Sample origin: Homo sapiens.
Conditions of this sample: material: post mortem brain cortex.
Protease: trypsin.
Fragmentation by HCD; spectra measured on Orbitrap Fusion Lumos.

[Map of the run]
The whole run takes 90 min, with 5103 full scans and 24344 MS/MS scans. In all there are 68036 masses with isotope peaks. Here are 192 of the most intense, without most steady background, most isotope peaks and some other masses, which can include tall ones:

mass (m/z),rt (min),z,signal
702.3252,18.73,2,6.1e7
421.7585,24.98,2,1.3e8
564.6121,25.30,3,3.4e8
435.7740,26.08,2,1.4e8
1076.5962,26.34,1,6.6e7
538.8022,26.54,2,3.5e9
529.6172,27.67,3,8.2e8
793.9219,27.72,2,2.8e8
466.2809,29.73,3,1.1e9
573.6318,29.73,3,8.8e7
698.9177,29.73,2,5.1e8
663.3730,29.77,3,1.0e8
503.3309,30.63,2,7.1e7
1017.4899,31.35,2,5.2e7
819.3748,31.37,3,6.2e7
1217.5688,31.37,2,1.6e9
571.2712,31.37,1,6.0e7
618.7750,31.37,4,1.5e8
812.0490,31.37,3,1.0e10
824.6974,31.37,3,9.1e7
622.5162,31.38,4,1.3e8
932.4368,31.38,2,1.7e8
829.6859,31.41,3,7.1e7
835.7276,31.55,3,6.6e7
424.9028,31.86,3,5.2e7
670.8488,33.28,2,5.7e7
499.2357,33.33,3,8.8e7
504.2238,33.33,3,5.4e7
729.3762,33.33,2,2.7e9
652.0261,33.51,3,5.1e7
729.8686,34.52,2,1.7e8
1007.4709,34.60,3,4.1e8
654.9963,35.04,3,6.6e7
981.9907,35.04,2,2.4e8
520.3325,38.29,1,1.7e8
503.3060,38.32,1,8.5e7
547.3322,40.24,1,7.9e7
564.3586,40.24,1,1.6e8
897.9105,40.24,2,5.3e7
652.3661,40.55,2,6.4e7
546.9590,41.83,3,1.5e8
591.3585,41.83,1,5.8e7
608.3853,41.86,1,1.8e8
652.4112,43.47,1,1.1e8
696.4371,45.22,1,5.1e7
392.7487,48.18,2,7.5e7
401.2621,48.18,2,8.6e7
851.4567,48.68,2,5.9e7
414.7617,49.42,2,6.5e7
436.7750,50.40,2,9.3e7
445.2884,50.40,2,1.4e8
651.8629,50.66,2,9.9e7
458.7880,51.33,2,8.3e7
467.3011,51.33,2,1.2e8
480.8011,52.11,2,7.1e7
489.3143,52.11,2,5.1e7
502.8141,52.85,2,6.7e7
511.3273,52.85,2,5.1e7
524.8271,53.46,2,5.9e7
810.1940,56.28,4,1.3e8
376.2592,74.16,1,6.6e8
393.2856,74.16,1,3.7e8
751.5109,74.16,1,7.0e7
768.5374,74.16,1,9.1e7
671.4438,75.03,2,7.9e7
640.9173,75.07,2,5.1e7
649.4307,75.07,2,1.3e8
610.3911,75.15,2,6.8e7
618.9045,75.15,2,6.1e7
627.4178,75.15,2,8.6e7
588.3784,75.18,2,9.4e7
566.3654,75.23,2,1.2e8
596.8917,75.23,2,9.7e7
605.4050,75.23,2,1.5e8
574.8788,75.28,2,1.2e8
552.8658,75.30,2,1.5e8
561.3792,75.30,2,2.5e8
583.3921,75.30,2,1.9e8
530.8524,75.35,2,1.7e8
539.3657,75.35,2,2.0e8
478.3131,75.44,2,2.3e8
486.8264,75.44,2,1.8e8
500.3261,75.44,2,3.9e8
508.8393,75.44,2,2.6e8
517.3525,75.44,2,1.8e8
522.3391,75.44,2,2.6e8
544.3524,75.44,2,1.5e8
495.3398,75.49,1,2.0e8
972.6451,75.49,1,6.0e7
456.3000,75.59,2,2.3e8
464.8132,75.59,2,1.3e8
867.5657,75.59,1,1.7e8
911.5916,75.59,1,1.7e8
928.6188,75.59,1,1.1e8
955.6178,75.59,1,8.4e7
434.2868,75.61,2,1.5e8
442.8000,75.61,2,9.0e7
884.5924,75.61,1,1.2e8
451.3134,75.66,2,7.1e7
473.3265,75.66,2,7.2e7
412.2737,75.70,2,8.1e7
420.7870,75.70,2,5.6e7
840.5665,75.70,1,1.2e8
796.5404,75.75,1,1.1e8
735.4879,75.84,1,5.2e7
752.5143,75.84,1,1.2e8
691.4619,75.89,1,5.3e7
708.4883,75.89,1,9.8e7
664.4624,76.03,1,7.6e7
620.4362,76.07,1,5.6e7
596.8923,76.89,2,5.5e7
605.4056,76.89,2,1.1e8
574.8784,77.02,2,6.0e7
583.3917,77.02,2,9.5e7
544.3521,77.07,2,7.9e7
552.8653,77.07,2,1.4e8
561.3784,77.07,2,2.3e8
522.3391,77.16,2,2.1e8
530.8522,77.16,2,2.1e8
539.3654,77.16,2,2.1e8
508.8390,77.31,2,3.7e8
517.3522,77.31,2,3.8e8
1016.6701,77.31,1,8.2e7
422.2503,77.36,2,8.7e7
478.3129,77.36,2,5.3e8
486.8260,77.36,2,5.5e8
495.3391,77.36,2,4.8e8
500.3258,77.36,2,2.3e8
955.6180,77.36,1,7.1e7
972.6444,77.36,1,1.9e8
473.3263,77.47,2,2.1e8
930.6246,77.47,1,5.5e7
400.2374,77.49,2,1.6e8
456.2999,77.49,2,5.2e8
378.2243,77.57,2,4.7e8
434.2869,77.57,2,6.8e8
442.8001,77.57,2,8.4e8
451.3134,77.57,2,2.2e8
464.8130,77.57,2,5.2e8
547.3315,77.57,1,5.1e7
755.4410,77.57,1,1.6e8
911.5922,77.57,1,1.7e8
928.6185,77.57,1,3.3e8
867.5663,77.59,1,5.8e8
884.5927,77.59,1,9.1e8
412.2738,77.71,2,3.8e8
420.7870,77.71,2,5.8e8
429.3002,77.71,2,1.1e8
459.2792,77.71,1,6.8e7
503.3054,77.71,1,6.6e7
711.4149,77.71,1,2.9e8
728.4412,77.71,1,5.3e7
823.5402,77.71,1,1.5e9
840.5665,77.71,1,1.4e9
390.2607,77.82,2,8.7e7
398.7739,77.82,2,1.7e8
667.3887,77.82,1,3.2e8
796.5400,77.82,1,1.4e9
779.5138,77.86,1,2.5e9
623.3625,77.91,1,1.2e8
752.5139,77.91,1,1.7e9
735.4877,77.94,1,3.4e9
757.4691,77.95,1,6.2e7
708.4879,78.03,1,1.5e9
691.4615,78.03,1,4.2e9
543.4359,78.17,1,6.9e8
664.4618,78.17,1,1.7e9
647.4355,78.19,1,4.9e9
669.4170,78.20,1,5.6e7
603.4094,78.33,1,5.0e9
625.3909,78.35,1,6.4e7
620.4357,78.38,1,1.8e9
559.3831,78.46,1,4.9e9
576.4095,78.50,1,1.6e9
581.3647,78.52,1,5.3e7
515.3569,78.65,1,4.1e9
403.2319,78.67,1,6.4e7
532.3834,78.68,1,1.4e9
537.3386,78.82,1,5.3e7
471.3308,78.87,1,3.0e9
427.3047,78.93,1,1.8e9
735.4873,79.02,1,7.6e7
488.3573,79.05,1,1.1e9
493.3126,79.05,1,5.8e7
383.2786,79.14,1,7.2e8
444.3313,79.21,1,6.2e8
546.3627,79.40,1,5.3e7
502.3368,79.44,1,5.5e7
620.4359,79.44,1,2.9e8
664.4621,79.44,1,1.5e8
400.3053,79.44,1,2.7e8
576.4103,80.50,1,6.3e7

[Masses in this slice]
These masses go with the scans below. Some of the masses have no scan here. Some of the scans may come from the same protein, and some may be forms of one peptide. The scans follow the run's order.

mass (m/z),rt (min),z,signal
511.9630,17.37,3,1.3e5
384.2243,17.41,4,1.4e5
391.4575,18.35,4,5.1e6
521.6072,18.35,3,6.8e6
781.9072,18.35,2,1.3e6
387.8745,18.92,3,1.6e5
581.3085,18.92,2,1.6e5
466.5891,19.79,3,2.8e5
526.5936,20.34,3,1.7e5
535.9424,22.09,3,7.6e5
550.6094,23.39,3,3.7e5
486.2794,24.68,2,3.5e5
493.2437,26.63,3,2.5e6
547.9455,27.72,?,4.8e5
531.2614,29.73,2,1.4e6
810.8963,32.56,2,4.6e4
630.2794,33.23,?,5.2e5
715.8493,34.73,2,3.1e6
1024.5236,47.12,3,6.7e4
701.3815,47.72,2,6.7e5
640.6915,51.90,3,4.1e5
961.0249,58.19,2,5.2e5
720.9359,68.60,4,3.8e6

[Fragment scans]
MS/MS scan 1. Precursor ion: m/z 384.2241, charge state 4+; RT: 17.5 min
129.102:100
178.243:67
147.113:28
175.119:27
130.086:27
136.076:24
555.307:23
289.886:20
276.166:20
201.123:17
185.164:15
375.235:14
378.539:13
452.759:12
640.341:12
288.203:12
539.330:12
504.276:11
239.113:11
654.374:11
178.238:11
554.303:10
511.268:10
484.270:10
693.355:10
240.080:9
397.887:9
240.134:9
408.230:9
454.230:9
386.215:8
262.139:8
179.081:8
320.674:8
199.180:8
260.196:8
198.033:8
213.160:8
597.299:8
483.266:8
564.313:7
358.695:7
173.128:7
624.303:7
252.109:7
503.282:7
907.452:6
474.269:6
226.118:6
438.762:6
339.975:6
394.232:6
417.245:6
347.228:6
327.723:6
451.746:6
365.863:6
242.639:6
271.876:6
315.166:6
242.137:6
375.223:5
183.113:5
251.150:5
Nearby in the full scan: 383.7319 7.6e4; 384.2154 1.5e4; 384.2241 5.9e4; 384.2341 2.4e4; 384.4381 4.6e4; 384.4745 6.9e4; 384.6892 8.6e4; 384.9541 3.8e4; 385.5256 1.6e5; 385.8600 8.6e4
Peak assignments: 129.102 [y1-H2O], 130.086 [y1-NH3], 147.113 [y1], 262.139 [y2], 320.674 [y5^2], 375.223 [y3], 397.887 [y10^3], 474.269 [y12^3], 503.282 [y4], 564.313 [b5-NH3], 640.341 [y5]
Plausible peptides:
  LKTHTTVIHQLDK (99%)
From: LETM1 domain-containing protein 1 (LETMD1, Q6P1Q0)

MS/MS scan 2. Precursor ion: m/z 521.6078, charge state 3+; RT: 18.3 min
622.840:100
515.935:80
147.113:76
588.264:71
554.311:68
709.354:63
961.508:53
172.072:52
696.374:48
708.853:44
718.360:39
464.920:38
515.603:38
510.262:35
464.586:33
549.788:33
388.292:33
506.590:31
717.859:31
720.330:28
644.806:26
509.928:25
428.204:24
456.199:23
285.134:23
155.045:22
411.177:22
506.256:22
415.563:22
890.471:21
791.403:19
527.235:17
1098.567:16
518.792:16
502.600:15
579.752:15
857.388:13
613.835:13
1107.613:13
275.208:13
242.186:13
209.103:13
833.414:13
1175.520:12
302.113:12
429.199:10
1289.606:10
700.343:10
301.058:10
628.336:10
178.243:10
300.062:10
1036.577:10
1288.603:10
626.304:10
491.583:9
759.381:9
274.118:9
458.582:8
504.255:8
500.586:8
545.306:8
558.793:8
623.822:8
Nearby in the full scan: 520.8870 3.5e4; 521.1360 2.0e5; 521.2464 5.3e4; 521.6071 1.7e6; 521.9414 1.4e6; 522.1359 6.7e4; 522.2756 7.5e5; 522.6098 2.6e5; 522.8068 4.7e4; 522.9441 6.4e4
Peak assignments: 147.113 [y1], 155.045 [b2-NH3], 172.072 [b2], 209.103 [HA internal], 242.186 [LK internal], 275.208 [y2], 285.134 [FH internal], 302.113 [b3-NH3], 388.292 [y3], 415.563 [y10^3], 428.204 [a4], 456.199 [b4], 464.586 [y11^3], 464.920 [y11^3 isotope], 502.600 [y12^3], 515.603 [prec-H2O^3], 515.935 [prec-NH3^3], 518.792 [y8^2], 527.235 [b5], 545.306 [y9-H2O^2], 554.311 [y9^2], 579.752 [b10-NH3^2], 588.264 [b10^2], 613.835 [y10-H2O^2], 622.840 [y10^2], 626.304 [b6], 644.806 [b11^2], 696.374 [y11^2], 700.343 [b12-NH3^2], 708.853 [b12^2], 709.354 [b12^2 isotope], 1036.577 [y8], 1107.613 [y9], 1175.520 [b10], 1288.603 [b11], 1289.606 [b11 isotope]
Plausible peptides:
  GNFHAVYRDDLKK (99%)
From: Protein S100-A8 (S100A8, P05109)

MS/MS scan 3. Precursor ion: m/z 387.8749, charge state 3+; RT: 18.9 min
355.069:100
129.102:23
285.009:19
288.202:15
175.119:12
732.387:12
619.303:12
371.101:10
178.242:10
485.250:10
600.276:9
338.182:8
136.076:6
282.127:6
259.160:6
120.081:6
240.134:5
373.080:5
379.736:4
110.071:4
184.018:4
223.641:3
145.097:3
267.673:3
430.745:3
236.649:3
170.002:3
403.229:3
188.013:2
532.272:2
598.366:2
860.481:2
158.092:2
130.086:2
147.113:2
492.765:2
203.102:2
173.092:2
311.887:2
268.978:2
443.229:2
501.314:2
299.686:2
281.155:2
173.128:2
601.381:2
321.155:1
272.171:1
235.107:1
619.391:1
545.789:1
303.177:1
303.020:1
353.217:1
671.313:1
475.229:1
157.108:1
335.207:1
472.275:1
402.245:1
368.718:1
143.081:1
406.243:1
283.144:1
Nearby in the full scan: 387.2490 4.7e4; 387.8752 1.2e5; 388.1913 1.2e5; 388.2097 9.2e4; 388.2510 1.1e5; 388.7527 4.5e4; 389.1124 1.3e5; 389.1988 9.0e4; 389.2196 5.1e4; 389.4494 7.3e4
Peak assignments: 145.097 [a2], 157.108 [y1-H2O], 158.092 [y1-NH3], 173.092 [b2], 175.119 [y1], 288.202 [y2], 403.229 [y3], 430.745 [y7^2], 472.275 [TEKI internal], 485.250 [b9-H2O^2], 532.272 [y4], 545.789 [y9^2], 619.303 [y5], 732.387 [y6], 860.481 [y7]
Plausible peptides:
  ATEKISEDLR (99%)
From: ATPase family AAA domain-containing protein 3A (ATAD3A, Q9NVI7) (or a close relative)

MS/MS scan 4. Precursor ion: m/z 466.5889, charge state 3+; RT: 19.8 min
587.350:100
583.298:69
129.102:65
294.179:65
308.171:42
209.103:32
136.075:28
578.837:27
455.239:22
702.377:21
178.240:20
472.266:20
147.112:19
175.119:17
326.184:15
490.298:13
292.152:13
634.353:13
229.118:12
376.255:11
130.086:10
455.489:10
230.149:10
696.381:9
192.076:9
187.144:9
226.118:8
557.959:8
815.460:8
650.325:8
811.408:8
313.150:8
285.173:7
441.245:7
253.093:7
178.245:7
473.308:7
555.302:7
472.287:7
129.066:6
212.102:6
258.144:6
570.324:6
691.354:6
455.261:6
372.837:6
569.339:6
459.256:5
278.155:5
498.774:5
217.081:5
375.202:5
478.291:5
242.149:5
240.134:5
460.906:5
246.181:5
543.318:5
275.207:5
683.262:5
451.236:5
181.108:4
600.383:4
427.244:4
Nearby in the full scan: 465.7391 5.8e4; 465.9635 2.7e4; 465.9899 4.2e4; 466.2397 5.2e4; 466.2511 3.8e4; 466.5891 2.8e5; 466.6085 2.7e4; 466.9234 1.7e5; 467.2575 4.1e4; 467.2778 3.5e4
Peak assignments: 129.102 [y1-H2O], 130.086 [y1-NH3], 147.112 [y1], 181.108 [a2], 209.103 [b2], 212.102 [PN internal], 229.118 [ID internal], 230.149 [TK internal], 242.149 [QI internal], 275.207 [y2], 285.173 [y5-H2O^2], 292.152 [b5^2], 294.179 [y5^2], 308.171 [b3], 313.150 [PNT internal], 375.202 [VFQ internal], 376.255 [y3], 427.244 [a4], 441.245 [PNTK internal], 455.239 [b4], 472.266 [y8^2], 472.287 [y4-H2O], 490.298 [y4], 555.302 [a5], 569.339 [y5-H2O], 570.324 [y5-NH3], 583.298 [b5], 587.350 [y5], 696.381 [b6], 702.377 [y6], 811.408 [b7], 815.460 [y7]
Plausible peptides:
  AHVFQIDPNTKK (99%)
From: Homer protein homolog 1 (HOMER1, Q86YM7) (or a close relative)

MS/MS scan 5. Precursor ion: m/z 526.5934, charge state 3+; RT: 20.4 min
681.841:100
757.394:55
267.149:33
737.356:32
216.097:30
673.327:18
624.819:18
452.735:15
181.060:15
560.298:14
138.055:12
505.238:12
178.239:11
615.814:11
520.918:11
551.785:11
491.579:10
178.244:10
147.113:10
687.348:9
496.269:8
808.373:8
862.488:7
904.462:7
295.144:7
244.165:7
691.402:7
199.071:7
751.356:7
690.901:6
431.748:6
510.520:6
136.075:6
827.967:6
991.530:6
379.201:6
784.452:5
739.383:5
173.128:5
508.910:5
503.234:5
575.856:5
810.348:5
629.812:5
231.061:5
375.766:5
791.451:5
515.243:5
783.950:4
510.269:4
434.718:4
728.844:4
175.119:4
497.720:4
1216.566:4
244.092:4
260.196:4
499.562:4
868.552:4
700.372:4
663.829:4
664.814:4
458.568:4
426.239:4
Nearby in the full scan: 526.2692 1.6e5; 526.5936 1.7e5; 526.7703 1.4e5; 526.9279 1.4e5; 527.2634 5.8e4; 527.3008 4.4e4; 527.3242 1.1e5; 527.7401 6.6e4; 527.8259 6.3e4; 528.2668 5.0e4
Peak assignments: 147.113 [y1], 199.071 [b2-NH3], 216.097 [b2], 244.092 [NE internal], 260.196 [y2], 431.748 [y7^2], 496.269 [y8^2], 520.918 [prec-NH3^3], 551.785 [y9-NH3^2], 560.298 [y9^2], 615.814 [y10-H2O^2], 624.819 [y10^2], 673.327 [y11-NH3^2], 681.841 [y11^2], 737.356 [y12-NH3^2], 791.451 [y6], 862.488 [y7], 991.530 [y8]
Plausible peptides:
  SQNEQEAFRNNLK (99%)
From: Homer protein homolog 1 (HOMER1, Q86YM7)
Probable co-eluting peptide: FFGGDRGAPK/2 at m/z 526.27, with 244.165 [y2], 295.144 [b2], 700.372 [y7], 757.394 [y8], 808.373 [b8], 904.462 [y9]

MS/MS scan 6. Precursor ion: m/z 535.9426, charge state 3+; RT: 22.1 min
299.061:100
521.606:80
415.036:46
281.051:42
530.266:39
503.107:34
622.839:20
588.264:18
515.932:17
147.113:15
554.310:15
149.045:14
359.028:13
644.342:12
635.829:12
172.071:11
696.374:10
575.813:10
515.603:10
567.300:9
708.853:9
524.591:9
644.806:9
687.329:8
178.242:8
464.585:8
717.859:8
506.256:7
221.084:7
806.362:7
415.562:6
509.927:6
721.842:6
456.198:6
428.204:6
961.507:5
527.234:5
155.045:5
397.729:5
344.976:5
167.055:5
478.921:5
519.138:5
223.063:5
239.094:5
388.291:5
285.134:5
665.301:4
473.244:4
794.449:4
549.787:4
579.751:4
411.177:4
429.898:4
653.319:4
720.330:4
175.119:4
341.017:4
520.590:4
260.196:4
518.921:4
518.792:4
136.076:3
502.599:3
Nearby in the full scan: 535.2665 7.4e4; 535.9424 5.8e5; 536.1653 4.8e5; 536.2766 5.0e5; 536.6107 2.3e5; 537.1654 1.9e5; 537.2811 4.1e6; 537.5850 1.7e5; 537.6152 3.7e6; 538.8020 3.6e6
Against scan 2, this peptide measures about 43.00 Da heavier. Recurring here: that scan's b2, b4, b5, b10^2, b11^2 and y1. Moved by the same mass, divided by the ion's charge: that scan's y9^2 to 575.813, y10^2 to 644.342, y10^3 to 429.898, y11^3 to 478.921.
Peak assignments: 136.076 [Imm-Y], 147.113 [y1], 155.045 [b2-NH3], 172.071 [b2], 428.204 [a4], 429.898 [y10^3], 456.198 [b4], 478.921 [y11^3], 527.234 [b5], 530.266 [prec-NH3^3], 567.300 [y9-NH3^2], 575.813 [y9^2], 579.751 [b10-NH3^2], 588.264 [b10^2], 635.829 [y10-NH3^2], 644.342 [y10^2], 644.806 [b11^2], 721.842 [b12-NH3^2]
Plausible peptides:
  GNFHAVYRDDLK(carb)K (50%)
  GNFHAVYRDDLKK(carb) (35%)
From: Protein S100-A8 (S100A8, P05109)

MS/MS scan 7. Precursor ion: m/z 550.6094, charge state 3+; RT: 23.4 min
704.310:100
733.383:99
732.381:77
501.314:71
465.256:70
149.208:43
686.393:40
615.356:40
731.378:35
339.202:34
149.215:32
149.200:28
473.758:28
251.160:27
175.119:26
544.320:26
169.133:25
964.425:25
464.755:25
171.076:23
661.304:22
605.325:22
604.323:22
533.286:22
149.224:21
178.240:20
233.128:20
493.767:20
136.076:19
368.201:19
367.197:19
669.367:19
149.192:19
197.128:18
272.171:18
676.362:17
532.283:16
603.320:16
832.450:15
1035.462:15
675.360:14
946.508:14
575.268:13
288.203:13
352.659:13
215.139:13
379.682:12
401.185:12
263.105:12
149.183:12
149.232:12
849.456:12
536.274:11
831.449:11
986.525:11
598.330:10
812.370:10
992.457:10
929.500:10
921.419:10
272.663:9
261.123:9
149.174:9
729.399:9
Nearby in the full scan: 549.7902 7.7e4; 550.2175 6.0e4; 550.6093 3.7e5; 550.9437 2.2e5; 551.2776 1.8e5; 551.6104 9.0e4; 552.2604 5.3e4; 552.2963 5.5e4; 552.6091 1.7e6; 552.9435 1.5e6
Peak assignments: 136.076 [Imm-Y], 175.119 [y1], 251.160 [y4^2], 352.659 [b6^2], 401.185 [b7^2], 464.755 [y8-H2O^2], 473.758 [y8^2], 501.314 [y4], 575.268 [b5], 598.330 [y5-NH3], 615.356 [y5], 669.367 [y6-NH3], 686.393 [y6], 704.310 [b6], 831.449 [y7-H2O], 849.456 [y7], 946.508 [y8], 964.425 [b8], 1035.462 [b9]
Plausible peptides:
  (carb)-GGNRFEPYANPTKR (60%)
From: Heterogeneous nuclear ribonucleoprotein M (HNRNPM, P52272), if the peptide is right

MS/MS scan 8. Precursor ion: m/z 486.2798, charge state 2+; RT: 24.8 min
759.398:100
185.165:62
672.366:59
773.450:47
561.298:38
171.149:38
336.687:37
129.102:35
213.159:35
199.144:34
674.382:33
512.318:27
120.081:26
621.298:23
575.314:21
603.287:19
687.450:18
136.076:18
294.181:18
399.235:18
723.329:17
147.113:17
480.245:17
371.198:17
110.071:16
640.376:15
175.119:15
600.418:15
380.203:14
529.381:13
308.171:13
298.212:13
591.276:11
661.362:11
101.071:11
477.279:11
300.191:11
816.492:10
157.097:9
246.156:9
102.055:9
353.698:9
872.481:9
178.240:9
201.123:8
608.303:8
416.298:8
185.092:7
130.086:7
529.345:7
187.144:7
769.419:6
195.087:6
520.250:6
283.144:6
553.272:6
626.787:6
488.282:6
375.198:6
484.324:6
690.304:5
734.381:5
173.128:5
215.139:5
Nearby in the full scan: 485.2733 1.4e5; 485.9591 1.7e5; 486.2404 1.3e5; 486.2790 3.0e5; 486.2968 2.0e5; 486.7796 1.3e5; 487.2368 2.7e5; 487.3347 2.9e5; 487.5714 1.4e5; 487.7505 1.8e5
Peak assignments: 102.055 [Imm-E], 175.119 [y1], 185.165 [a2], 213.159 [b2], 246.156 [y2], 300.191 [b3], 336.687 [y6^2], 371.198 [y7-H2O^2], 375.198 [y3], 380.203 [y7^2], 477.279 [prec-H2O^2], 488.282 [y4], 575.314 [y5], 672.366 [y6], 759.398 [y7], 872.481 [y8]
Plausible peptides:
  VLSPSLEAR (99%)
From: ATPase family AAA domain-containing protein 3A (ATAD3A, Q9NVI7) (or a close relative)

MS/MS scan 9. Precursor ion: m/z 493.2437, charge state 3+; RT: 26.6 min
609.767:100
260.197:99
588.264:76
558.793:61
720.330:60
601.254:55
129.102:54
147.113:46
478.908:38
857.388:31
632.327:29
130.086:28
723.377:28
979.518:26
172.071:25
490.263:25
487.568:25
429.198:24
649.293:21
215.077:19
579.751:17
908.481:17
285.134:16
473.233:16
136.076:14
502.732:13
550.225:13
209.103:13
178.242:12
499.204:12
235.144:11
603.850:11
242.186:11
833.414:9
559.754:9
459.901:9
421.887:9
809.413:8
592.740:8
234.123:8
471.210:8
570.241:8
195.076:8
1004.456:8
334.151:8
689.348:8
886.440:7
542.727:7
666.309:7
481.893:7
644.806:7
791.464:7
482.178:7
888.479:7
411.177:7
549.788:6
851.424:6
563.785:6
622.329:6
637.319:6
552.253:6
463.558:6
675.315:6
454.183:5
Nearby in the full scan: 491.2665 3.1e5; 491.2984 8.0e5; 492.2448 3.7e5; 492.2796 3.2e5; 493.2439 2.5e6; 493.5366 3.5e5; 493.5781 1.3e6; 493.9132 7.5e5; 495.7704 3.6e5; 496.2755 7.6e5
Peak assignments: 129.102 [y1-H2O], 130.086 [y1-NH3], 136.076 [Imm-Y], 147.113 [y1], 209.103 [HA internal], 215.077 [b2], 242.186 [y2-H2O], 260.197 [y2], 285.134 [FH internal], 334.151 [a3], 421.887 [y10^3], 459.901 [y11^3], 471.210 [a4], 482.178 [b4-NH3], 487.568 [prec-NH3^3], 490.263 [y8^2], 499.204 [b4], 549.788 [y9-H2O^2], 550.225 [YRDD internal], 552.253 [b9^2], 558.793 [y9^2], 570.241 [b5], 601.254 [b10-NH3^2], 609.767 [b10^2], 632.327 [y10^2], 666.309 [b11^2], 689.348 [y11^2], 809.413 [y6], 908.481 [y7], 979.518 [y8]
Plausible peptides:
  (carb)-GNFHAVYRDDLK (85%)
From: Protein S100-A8 (S100A8, P05109)

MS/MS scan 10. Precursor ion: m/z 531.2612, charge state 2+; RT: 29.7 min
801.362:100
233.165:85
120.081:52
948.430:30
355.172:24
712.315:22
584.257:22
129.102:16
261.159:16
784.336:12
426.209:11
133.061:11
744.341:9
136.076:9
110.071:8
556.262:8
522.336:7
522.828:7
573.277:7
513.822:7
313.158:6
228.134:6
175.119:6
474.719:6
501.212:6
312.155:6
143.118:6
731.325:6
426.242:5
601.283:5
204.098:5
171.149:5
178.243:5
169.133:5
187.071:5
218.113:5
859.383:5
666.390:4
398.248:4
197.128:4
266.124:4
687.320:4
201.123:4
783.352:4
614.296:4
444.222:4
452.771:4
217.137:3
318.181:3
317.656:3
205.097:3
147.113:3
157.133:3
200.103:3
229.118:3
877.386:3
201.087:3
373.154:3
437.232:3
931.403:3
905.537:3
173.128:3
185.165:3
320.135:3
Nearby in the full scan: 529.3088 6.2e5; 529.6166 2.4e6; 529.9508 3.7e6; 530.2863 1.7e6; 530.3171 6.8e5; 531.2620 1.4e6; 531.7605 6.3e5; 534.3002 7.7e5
Peak assignments: 110.071 [Imm-H], 120.081 [Imm-F], 200.103 [y2-H2O], 201.087 [y2-NH3], 205.097 [FG internal], 218.113 [y2], 233.165 [a2], 261.159 [b2], 266.124 [HQ internal], 318.181 [b3], 355.172 [y3], 426.209 [y4], 474.719 [y9^2], 573.277 [y5], 687.320 [y6], 744.341 [y7], 784.336 [y8-NH3], 801.362 [y8], 931.403 [y9-NH3], 948.430 [y9]
Plausible peptides:
  LFGGNFAHQA (99%)
From: Tripeptidyl-peptidase 1 (TPP1, O14773)

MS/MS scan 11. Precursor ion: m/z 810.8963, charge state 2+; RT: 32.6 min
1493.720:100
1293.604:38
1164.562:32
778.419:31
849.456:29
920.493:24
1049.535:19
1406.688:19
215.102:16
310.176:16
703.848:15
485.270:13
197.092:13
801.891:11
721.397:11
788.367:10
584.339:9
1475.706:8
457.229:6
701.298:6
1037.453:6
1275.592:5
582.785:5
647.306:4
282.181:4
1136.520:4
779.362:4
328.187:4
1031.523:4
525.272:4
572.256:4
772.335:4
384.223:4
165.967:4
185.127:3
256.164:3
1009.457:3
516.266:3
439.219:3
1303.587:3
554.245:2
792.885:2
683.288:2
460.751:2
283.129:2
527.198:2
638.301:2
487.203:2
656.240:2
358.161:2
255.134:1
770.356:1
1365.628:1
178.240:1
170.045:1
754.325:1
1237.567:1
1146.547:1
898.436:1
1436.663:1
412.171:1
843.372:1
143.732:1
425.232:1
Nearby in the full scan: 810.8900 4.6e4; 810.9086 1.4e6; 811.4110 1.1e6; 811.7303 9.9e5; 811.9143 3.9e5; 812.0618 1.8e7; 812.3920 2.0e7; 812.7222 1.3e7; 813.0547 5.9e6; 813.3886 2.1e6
Peak assignments: 197.092 [b2-H2O], 215.102 [b2], 310.176 [b3-H2O], 328.187 [b3], 439.219 [b4-H2O], 457.229 [b4], 582.785 [y10^2], 638.301 [y11-H2O^2], 647.306 [y11^2], 703.848 [y12^2], 801.891 [prec-H2O^2], 1146.547 [y10-H2O], 1164.562 [y10], 1275.592 [y11-H2O], 1293.604 [y11], 1406.688 [y12]
Plausible peptides:
  DVLEQVEAYQAEAR (60%)
From: Lysine-specific demethylase 5D (KDM5D, Q9BY66), if the peptide is right

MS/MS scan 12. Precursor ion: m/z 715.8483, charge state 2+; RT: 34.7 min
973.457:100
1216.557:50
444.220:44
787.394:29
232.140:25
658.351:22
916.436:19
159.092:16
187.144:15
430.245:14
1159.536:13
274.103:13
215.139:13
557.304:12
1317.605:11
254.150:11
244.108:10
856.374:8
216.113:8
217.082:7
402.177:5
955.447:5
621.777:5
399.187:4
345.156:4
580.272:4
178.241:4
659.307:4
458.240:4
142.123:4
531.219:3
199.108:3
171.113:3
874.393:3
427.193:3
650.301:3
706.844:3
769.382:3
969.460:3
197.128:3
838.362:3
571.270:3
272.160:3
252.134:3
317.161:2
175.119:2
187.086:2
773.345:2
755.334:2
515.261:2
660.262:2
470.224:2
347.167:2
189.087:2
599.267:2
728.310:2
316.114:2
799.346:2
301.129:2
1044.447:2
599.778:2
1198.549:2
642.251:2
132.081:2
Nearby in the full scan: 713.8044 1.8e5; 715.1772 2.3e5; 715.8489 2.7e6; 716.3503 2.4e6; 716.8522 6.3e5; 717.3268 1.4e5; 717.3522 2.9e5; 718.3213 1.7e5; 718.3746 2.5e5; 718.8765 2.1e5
Peak assignments: 159.092 [Imm-W], 175.119 [y1], 187.144 [a2], 197.128 [b2-H2O], 215.139 [b2], 216.113 [GW-CO internal], 232.140 [y2], 244.108 [GW internal], 254.150 [b3-H2O], 272.160 [b3], 301.129 [GWG internal], 316.114 [GEE internal], 345.156 [TGW internal], 347.167 [y3], 402.177 [TGWG internal], 427.193 [y4-NH3], 430.245 [a4], 444.220 [y4], 458.240 [b4], 515.261 [b5], 557.304 [y5], 571.270 [y10-H2O^2], 580.272 [y10^2], 599.778 [y11-H2O^2], 650.301 [y12-H2O^2], 658.351 [y6], 659.307 [y12^2], 706.844 [prec-H2O^2], 755.334 [b7-H2O], 769.382 [y7-H2O], 773.345 [b7], 787.394 [y7], 874.393 [b8], 916.436 [y8], 955.447 [y9-H2O], 969.460 [b9-H2O], 973.457 [y9], 1159.536 [y10], 1198.549 [y11-H2O], 1216.557 [y11], 1317.605 [y12]
Plausible peptides:
  ITGWGEETLPDGR (99%)
From: Tubulointerstitial nephritis antigen-like (TINAGL1, Q9GZM7)

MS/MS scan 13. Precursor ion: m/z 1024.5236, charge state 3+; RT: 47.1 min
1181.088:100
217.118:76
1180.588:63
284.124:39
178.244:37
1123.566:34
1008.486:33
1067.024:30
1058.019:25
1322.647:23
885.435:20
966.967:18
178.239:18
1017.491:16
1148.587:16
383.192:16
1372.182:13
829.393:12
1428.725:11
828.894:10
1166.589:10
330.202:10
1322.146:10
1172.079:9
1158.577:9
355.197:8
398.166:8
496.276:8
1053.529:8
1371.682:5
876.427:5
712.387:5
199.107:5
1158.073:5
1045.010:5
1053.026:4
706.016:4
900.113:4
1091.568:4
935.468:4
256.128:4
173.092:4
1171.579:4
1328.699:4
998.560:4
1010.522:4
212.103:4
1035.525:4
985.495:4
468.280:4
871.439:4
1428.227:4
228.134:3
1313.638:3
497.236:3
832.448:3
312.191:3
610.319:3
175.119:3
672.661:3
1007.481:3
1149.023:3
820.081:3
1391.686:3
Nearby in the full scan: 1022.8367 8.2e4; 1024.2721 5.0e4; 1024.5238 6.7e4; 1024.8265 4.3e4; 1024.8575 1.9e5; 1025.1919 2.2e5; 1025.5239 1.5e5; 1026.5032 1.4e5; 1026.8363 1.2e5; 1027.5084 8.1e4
Peak assignments: 199.107 [y2-H2O], 212.103 [NP internal], 217.118 [y2], 228.134 [LN internal], 284.124 [PGE internal], 312.191 [y3-H2O], 330.202 [y3], 383.192 [PGEV internal], 398.166 [NPGE internal], 496.276 [PGEVL internal], 712.387 [y7], 828.894 [b15^2], 829.393 [b15^2 isotope], 876.427 [b16-H2O^2], 885.435 [b16^2], 966.967 [b17^2], 998.560 [b10], 1008.486 [b18-H2O^2], 1017.491 [b18^2], 1058.019 [b19-H2O^2], 1067.024 [b19^2], 1123.566 [b20^2], 1171.579 [b21-H2O^2], 1172.079 [b21-NH3^2], 1180.588 [b21^2], 1181.088 [b21^2 isotope], 1313.638 [b24-NH3^2], 1322.146 [b24^2], 1322.647 [b24^2 isotope], 1371.682 [b25^2], 1372.182 [b25^2 isotope], 1391.686 [y25-H2O^2], 1428.227 [b26^2], 1428.725 [b26^2 isotope]
Plausible peptides:
  LGTIRPSSSVM(ox)NMHEIYTVLNPGEVLPT (55%)
  LGTIRPSSSVMNM(ox)HEIYTVLNPGEVLPT (35%)
From: Tubulointerstitial nephritis antigen-like (TINAGL1, Q9GZM7)

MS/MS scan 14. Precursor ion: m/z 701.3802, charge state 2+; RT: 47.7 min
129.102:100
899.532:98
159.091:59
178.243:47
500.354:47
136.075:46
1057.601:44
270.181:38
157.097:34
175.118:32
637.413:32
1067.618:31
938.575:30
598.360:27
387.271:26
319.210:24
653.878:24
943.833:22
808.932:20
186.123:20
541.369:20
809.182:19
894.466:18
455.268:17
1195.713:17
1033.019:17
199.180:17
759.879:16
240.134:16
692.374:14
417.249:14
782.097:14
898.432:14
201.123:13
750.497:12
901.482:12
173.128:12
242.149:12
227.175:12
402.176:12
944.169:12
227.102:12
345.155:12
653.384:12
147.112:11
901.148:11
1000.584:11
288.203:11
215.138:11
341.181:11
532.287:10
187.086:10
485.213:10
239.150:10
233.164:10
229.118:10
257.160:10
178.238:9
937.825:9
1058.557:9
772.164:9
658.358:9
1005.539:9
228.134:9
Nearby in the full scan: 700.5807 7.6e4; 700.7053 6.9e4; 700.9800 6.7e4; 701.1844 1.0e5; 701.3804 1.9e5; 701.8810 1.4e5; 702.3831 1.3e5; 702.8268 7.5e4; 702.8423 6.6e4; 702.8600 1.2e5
Peak assignments: 129.102 [y1-H2O], 147.112 [y1], 159.091 [Imm-W], 345.155 [b3], 402.176 [b4], 485.213 [b5-H2O], 541.369 [y5], 692.374 [prec-H2O^2], 899.532 [y8], 1000.584 [y9], 1057.601 [y10]
Plausible peptides:
  TGWGTPNFPALLK (85%)
From: Tripeptidyl-peptidase 1 (TPP1, O14773)

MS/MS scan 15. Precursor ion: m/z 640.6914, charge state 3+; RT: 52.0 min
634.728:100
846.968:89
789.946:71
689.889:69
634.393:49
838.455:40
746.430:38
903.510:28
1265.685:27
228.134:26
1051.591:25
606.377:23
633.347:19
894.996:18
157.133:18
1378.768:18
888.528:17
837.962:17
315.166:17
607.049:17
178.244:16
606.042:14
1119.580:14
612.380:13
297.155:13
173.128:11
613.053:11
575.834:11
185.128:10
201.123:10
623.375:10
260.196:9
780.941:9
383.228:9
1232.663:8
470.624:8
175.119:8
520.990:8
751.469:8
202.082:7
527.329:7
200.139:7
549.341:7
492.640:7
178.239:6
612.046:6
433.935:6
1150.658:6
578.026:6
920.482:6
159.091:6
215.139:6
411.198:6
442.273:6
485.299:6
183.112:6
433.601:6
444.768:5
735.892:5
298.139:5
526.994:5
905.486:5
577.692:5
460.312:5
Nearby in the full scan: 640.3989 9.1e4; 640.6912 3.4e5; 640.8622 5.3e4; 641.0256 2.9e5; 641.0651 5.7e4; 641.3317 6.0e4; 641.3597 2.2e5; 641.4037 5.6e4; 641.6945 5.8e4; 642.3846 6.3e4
Peak assignments: 173.128 [SI-CO internal], 183.112 [SI-H2O internal], 200.139 [a2], 201.123 [SI internal], 202.082 [NS internal], 228.134 [b2], 260.196 [y2], 297.155 [LNS-H2O internal], 315.166 [LNS internal], 411.198 [b4-H2O], 444.768 [y7^2], 460.312 [y4], 575.834 [y9^2], 623.375 [y5], 633.347 [y10^2], 689.889 [y11^2], 746.430 [y12^2], 751.469 [y6], 780.941 [y13-H2O^2], 789.946 [y13^2], 837.962 [y14-H2O^2], 838.455 [y14-NH3^2], 846.968 [y14^2], 888.528 [y7], 894.996 [y15-NH3^2], 903.510 [y15^2], 1051.591 [y8], 1150.658 [y9], 1265.685 [y10], 1378.768 [y11]
Plausible peptides:
  (carb)-ALNSIIDVYHKYSLIK (65%)
From: Protein S100-A8 (S100A8, P05109), if the peptide is right

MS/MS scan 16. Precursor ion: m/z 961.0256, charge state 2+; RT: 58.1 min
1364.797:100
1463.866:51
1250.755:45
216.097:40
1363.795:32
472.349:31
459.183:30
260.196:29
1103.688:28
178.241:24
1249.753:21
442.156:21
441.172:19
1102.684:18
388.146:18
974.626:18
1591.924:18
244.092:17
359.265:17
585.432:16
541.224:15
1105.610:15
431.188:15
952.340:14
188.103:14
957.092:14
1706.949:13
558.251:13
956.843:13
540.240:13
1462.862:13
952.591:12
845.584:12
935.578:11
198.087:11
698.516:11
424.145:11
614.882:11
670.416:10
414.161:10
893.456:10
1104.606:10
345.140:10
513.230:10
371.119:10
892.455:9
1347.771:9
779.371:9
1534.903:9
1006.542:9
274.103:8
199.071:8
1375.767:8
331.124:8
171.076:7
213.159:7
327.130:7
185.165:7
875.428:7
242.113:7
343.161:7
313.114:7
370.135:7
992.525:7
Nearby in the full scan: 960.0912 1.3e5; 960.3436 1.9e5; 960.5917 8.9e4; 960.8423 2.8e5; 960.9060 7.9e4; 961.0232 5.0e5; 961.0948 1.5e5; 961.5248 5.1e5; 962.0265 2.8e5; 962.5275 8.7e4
Peak assignments: 185.165 [LV-CO internal], 188.103 [a2], 198.087 [b2-H2O], 199.071 [b2-NH3], 213.159 [LV internal], 216.097 [b2], 244.092 [DGA internal], 260.196 [y2], 274.103 [TDG internal], 313.114 [b3-H2O], 331.124 [b3], 343.161 [DGAV internal], 345.140 [TDGA internal], 359.265 [y3], 370.135 [b4-H2O], 371.119 [b4-NH3], 388.146 [b4], 431.188 [a5], 441.172 [b5-H2O], 442.156 [b5-NH3], 459.183 [b5], 472.349 [y4], 540.240 [b6-H2O], 541.224 [b6-NH3], 558.251 [b6], 585.432 [y5], 698.516 [y6], 845.584 [y7], 974.626 [y8], 1102.684 [y9], 1249.753 [y10], 1363.795 [y11], 1462.862 [y12]
Plausible peptides:
  NTDGAVNFQEFLILVIK (99%)
From: Protein S100-A8 (S100A8, P05109)

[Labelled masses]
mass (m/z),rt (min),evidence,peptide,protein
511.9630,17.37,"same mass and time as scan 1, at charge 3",LKTHTTVIHQLDK,LETMD1
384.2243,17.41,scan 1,LKTHTTVIHQLDK,LETMD1
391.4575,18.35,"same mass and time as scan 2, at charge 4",GNFHAVYRDDLKK,S100A8
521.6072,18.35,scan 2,GNFHAVYRDDLKK,S100A8
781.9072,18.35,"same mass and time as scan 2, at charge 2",GNFHAVYRDDLKK,S100A8
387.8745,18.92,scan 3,ATEKISEDLR,ATAD3A (or a close relative)
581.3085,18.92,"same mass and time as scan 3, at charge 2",ATEKISEDLR,ATAD3A (or a close relative)
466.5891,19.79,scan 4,AHVFQIDPNTKK,HOMER1 (or a close relative)
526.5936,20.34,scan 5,SQNEQEAFRNNLK,HOMER1
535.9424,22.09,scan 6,GNFHAVYRDDLK(carb)K (site uncertain),S100A8
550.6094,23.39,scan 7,(carb)-GGNRFEPYANPTKR (uncertain),"HNRNPM, if the peptide is right"
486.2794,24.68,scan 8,VLSPSLEAR,ATAD3A (or a close relative)
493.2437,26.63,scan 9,(carb)-GNFHAVYRDDLK,S100A8
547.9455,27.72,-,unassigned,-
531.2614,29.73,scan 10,LFGGNFAHQA,TPP1
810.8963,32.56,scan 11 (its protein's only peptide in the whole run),DVLEQVEAYQAEAR (uncertain),"KDM5D, if the peptide is right (rests on one peptide)"
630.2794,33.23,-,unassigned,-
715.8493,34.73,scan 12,ITGWGEETLPDGR,TINAGL1
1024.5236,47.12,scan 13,LGTIRPSSSVM(ox)NMHEIYTVLNPGEVLPT (site uncertain),TINAGL1
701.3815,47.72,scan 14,TGWGTPNFPALLK,TPP1
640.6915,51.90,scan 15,(carb)-ALNSIIDVYHKYSLIK (uncertain),"S100A8, if the peptide is right"
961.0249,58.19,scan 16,NTDGAVNFQEFLILVIK,S100A8
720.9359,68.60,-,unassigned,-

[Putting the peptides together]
- Scans 2, 6, 9 and 16: 3 peptides of Protein S100-A8 (S100A8, P05109). These scans cover residues 24-36 and 61-77 of its 93 residues. Scan 15 may belong here too.
- Scans 3 and 8: 2 peptides of ATPase family AAA domain-containing protein 3A (ATAD3A, Q9NVI7). These scans cover residues 319-327 and 421-430 of its 586 residues. Each could also come from a close relative.
- Scans 4 and 5: 2 peptides of Homer protein homolog 1 (HOMER1, Q86YM7). These scans cover residues 11-22 and 315-327 of its 354 residues. 1 of the peptides could also come from a close relative.
- Scans 10 and 14: 2 peptides of Tripeptidyl-peptidase 1 (TPP1, O14773). These scans cover residues 246-255 and 546-558 of its 563 residues.
- Scans 12 and 13: 2 peptides of Tubulointerstitial nephritis antigen-like (TINAGL1, Q9GZM7). These scans cover residues 178-205 and 404-416 of its 467 residues.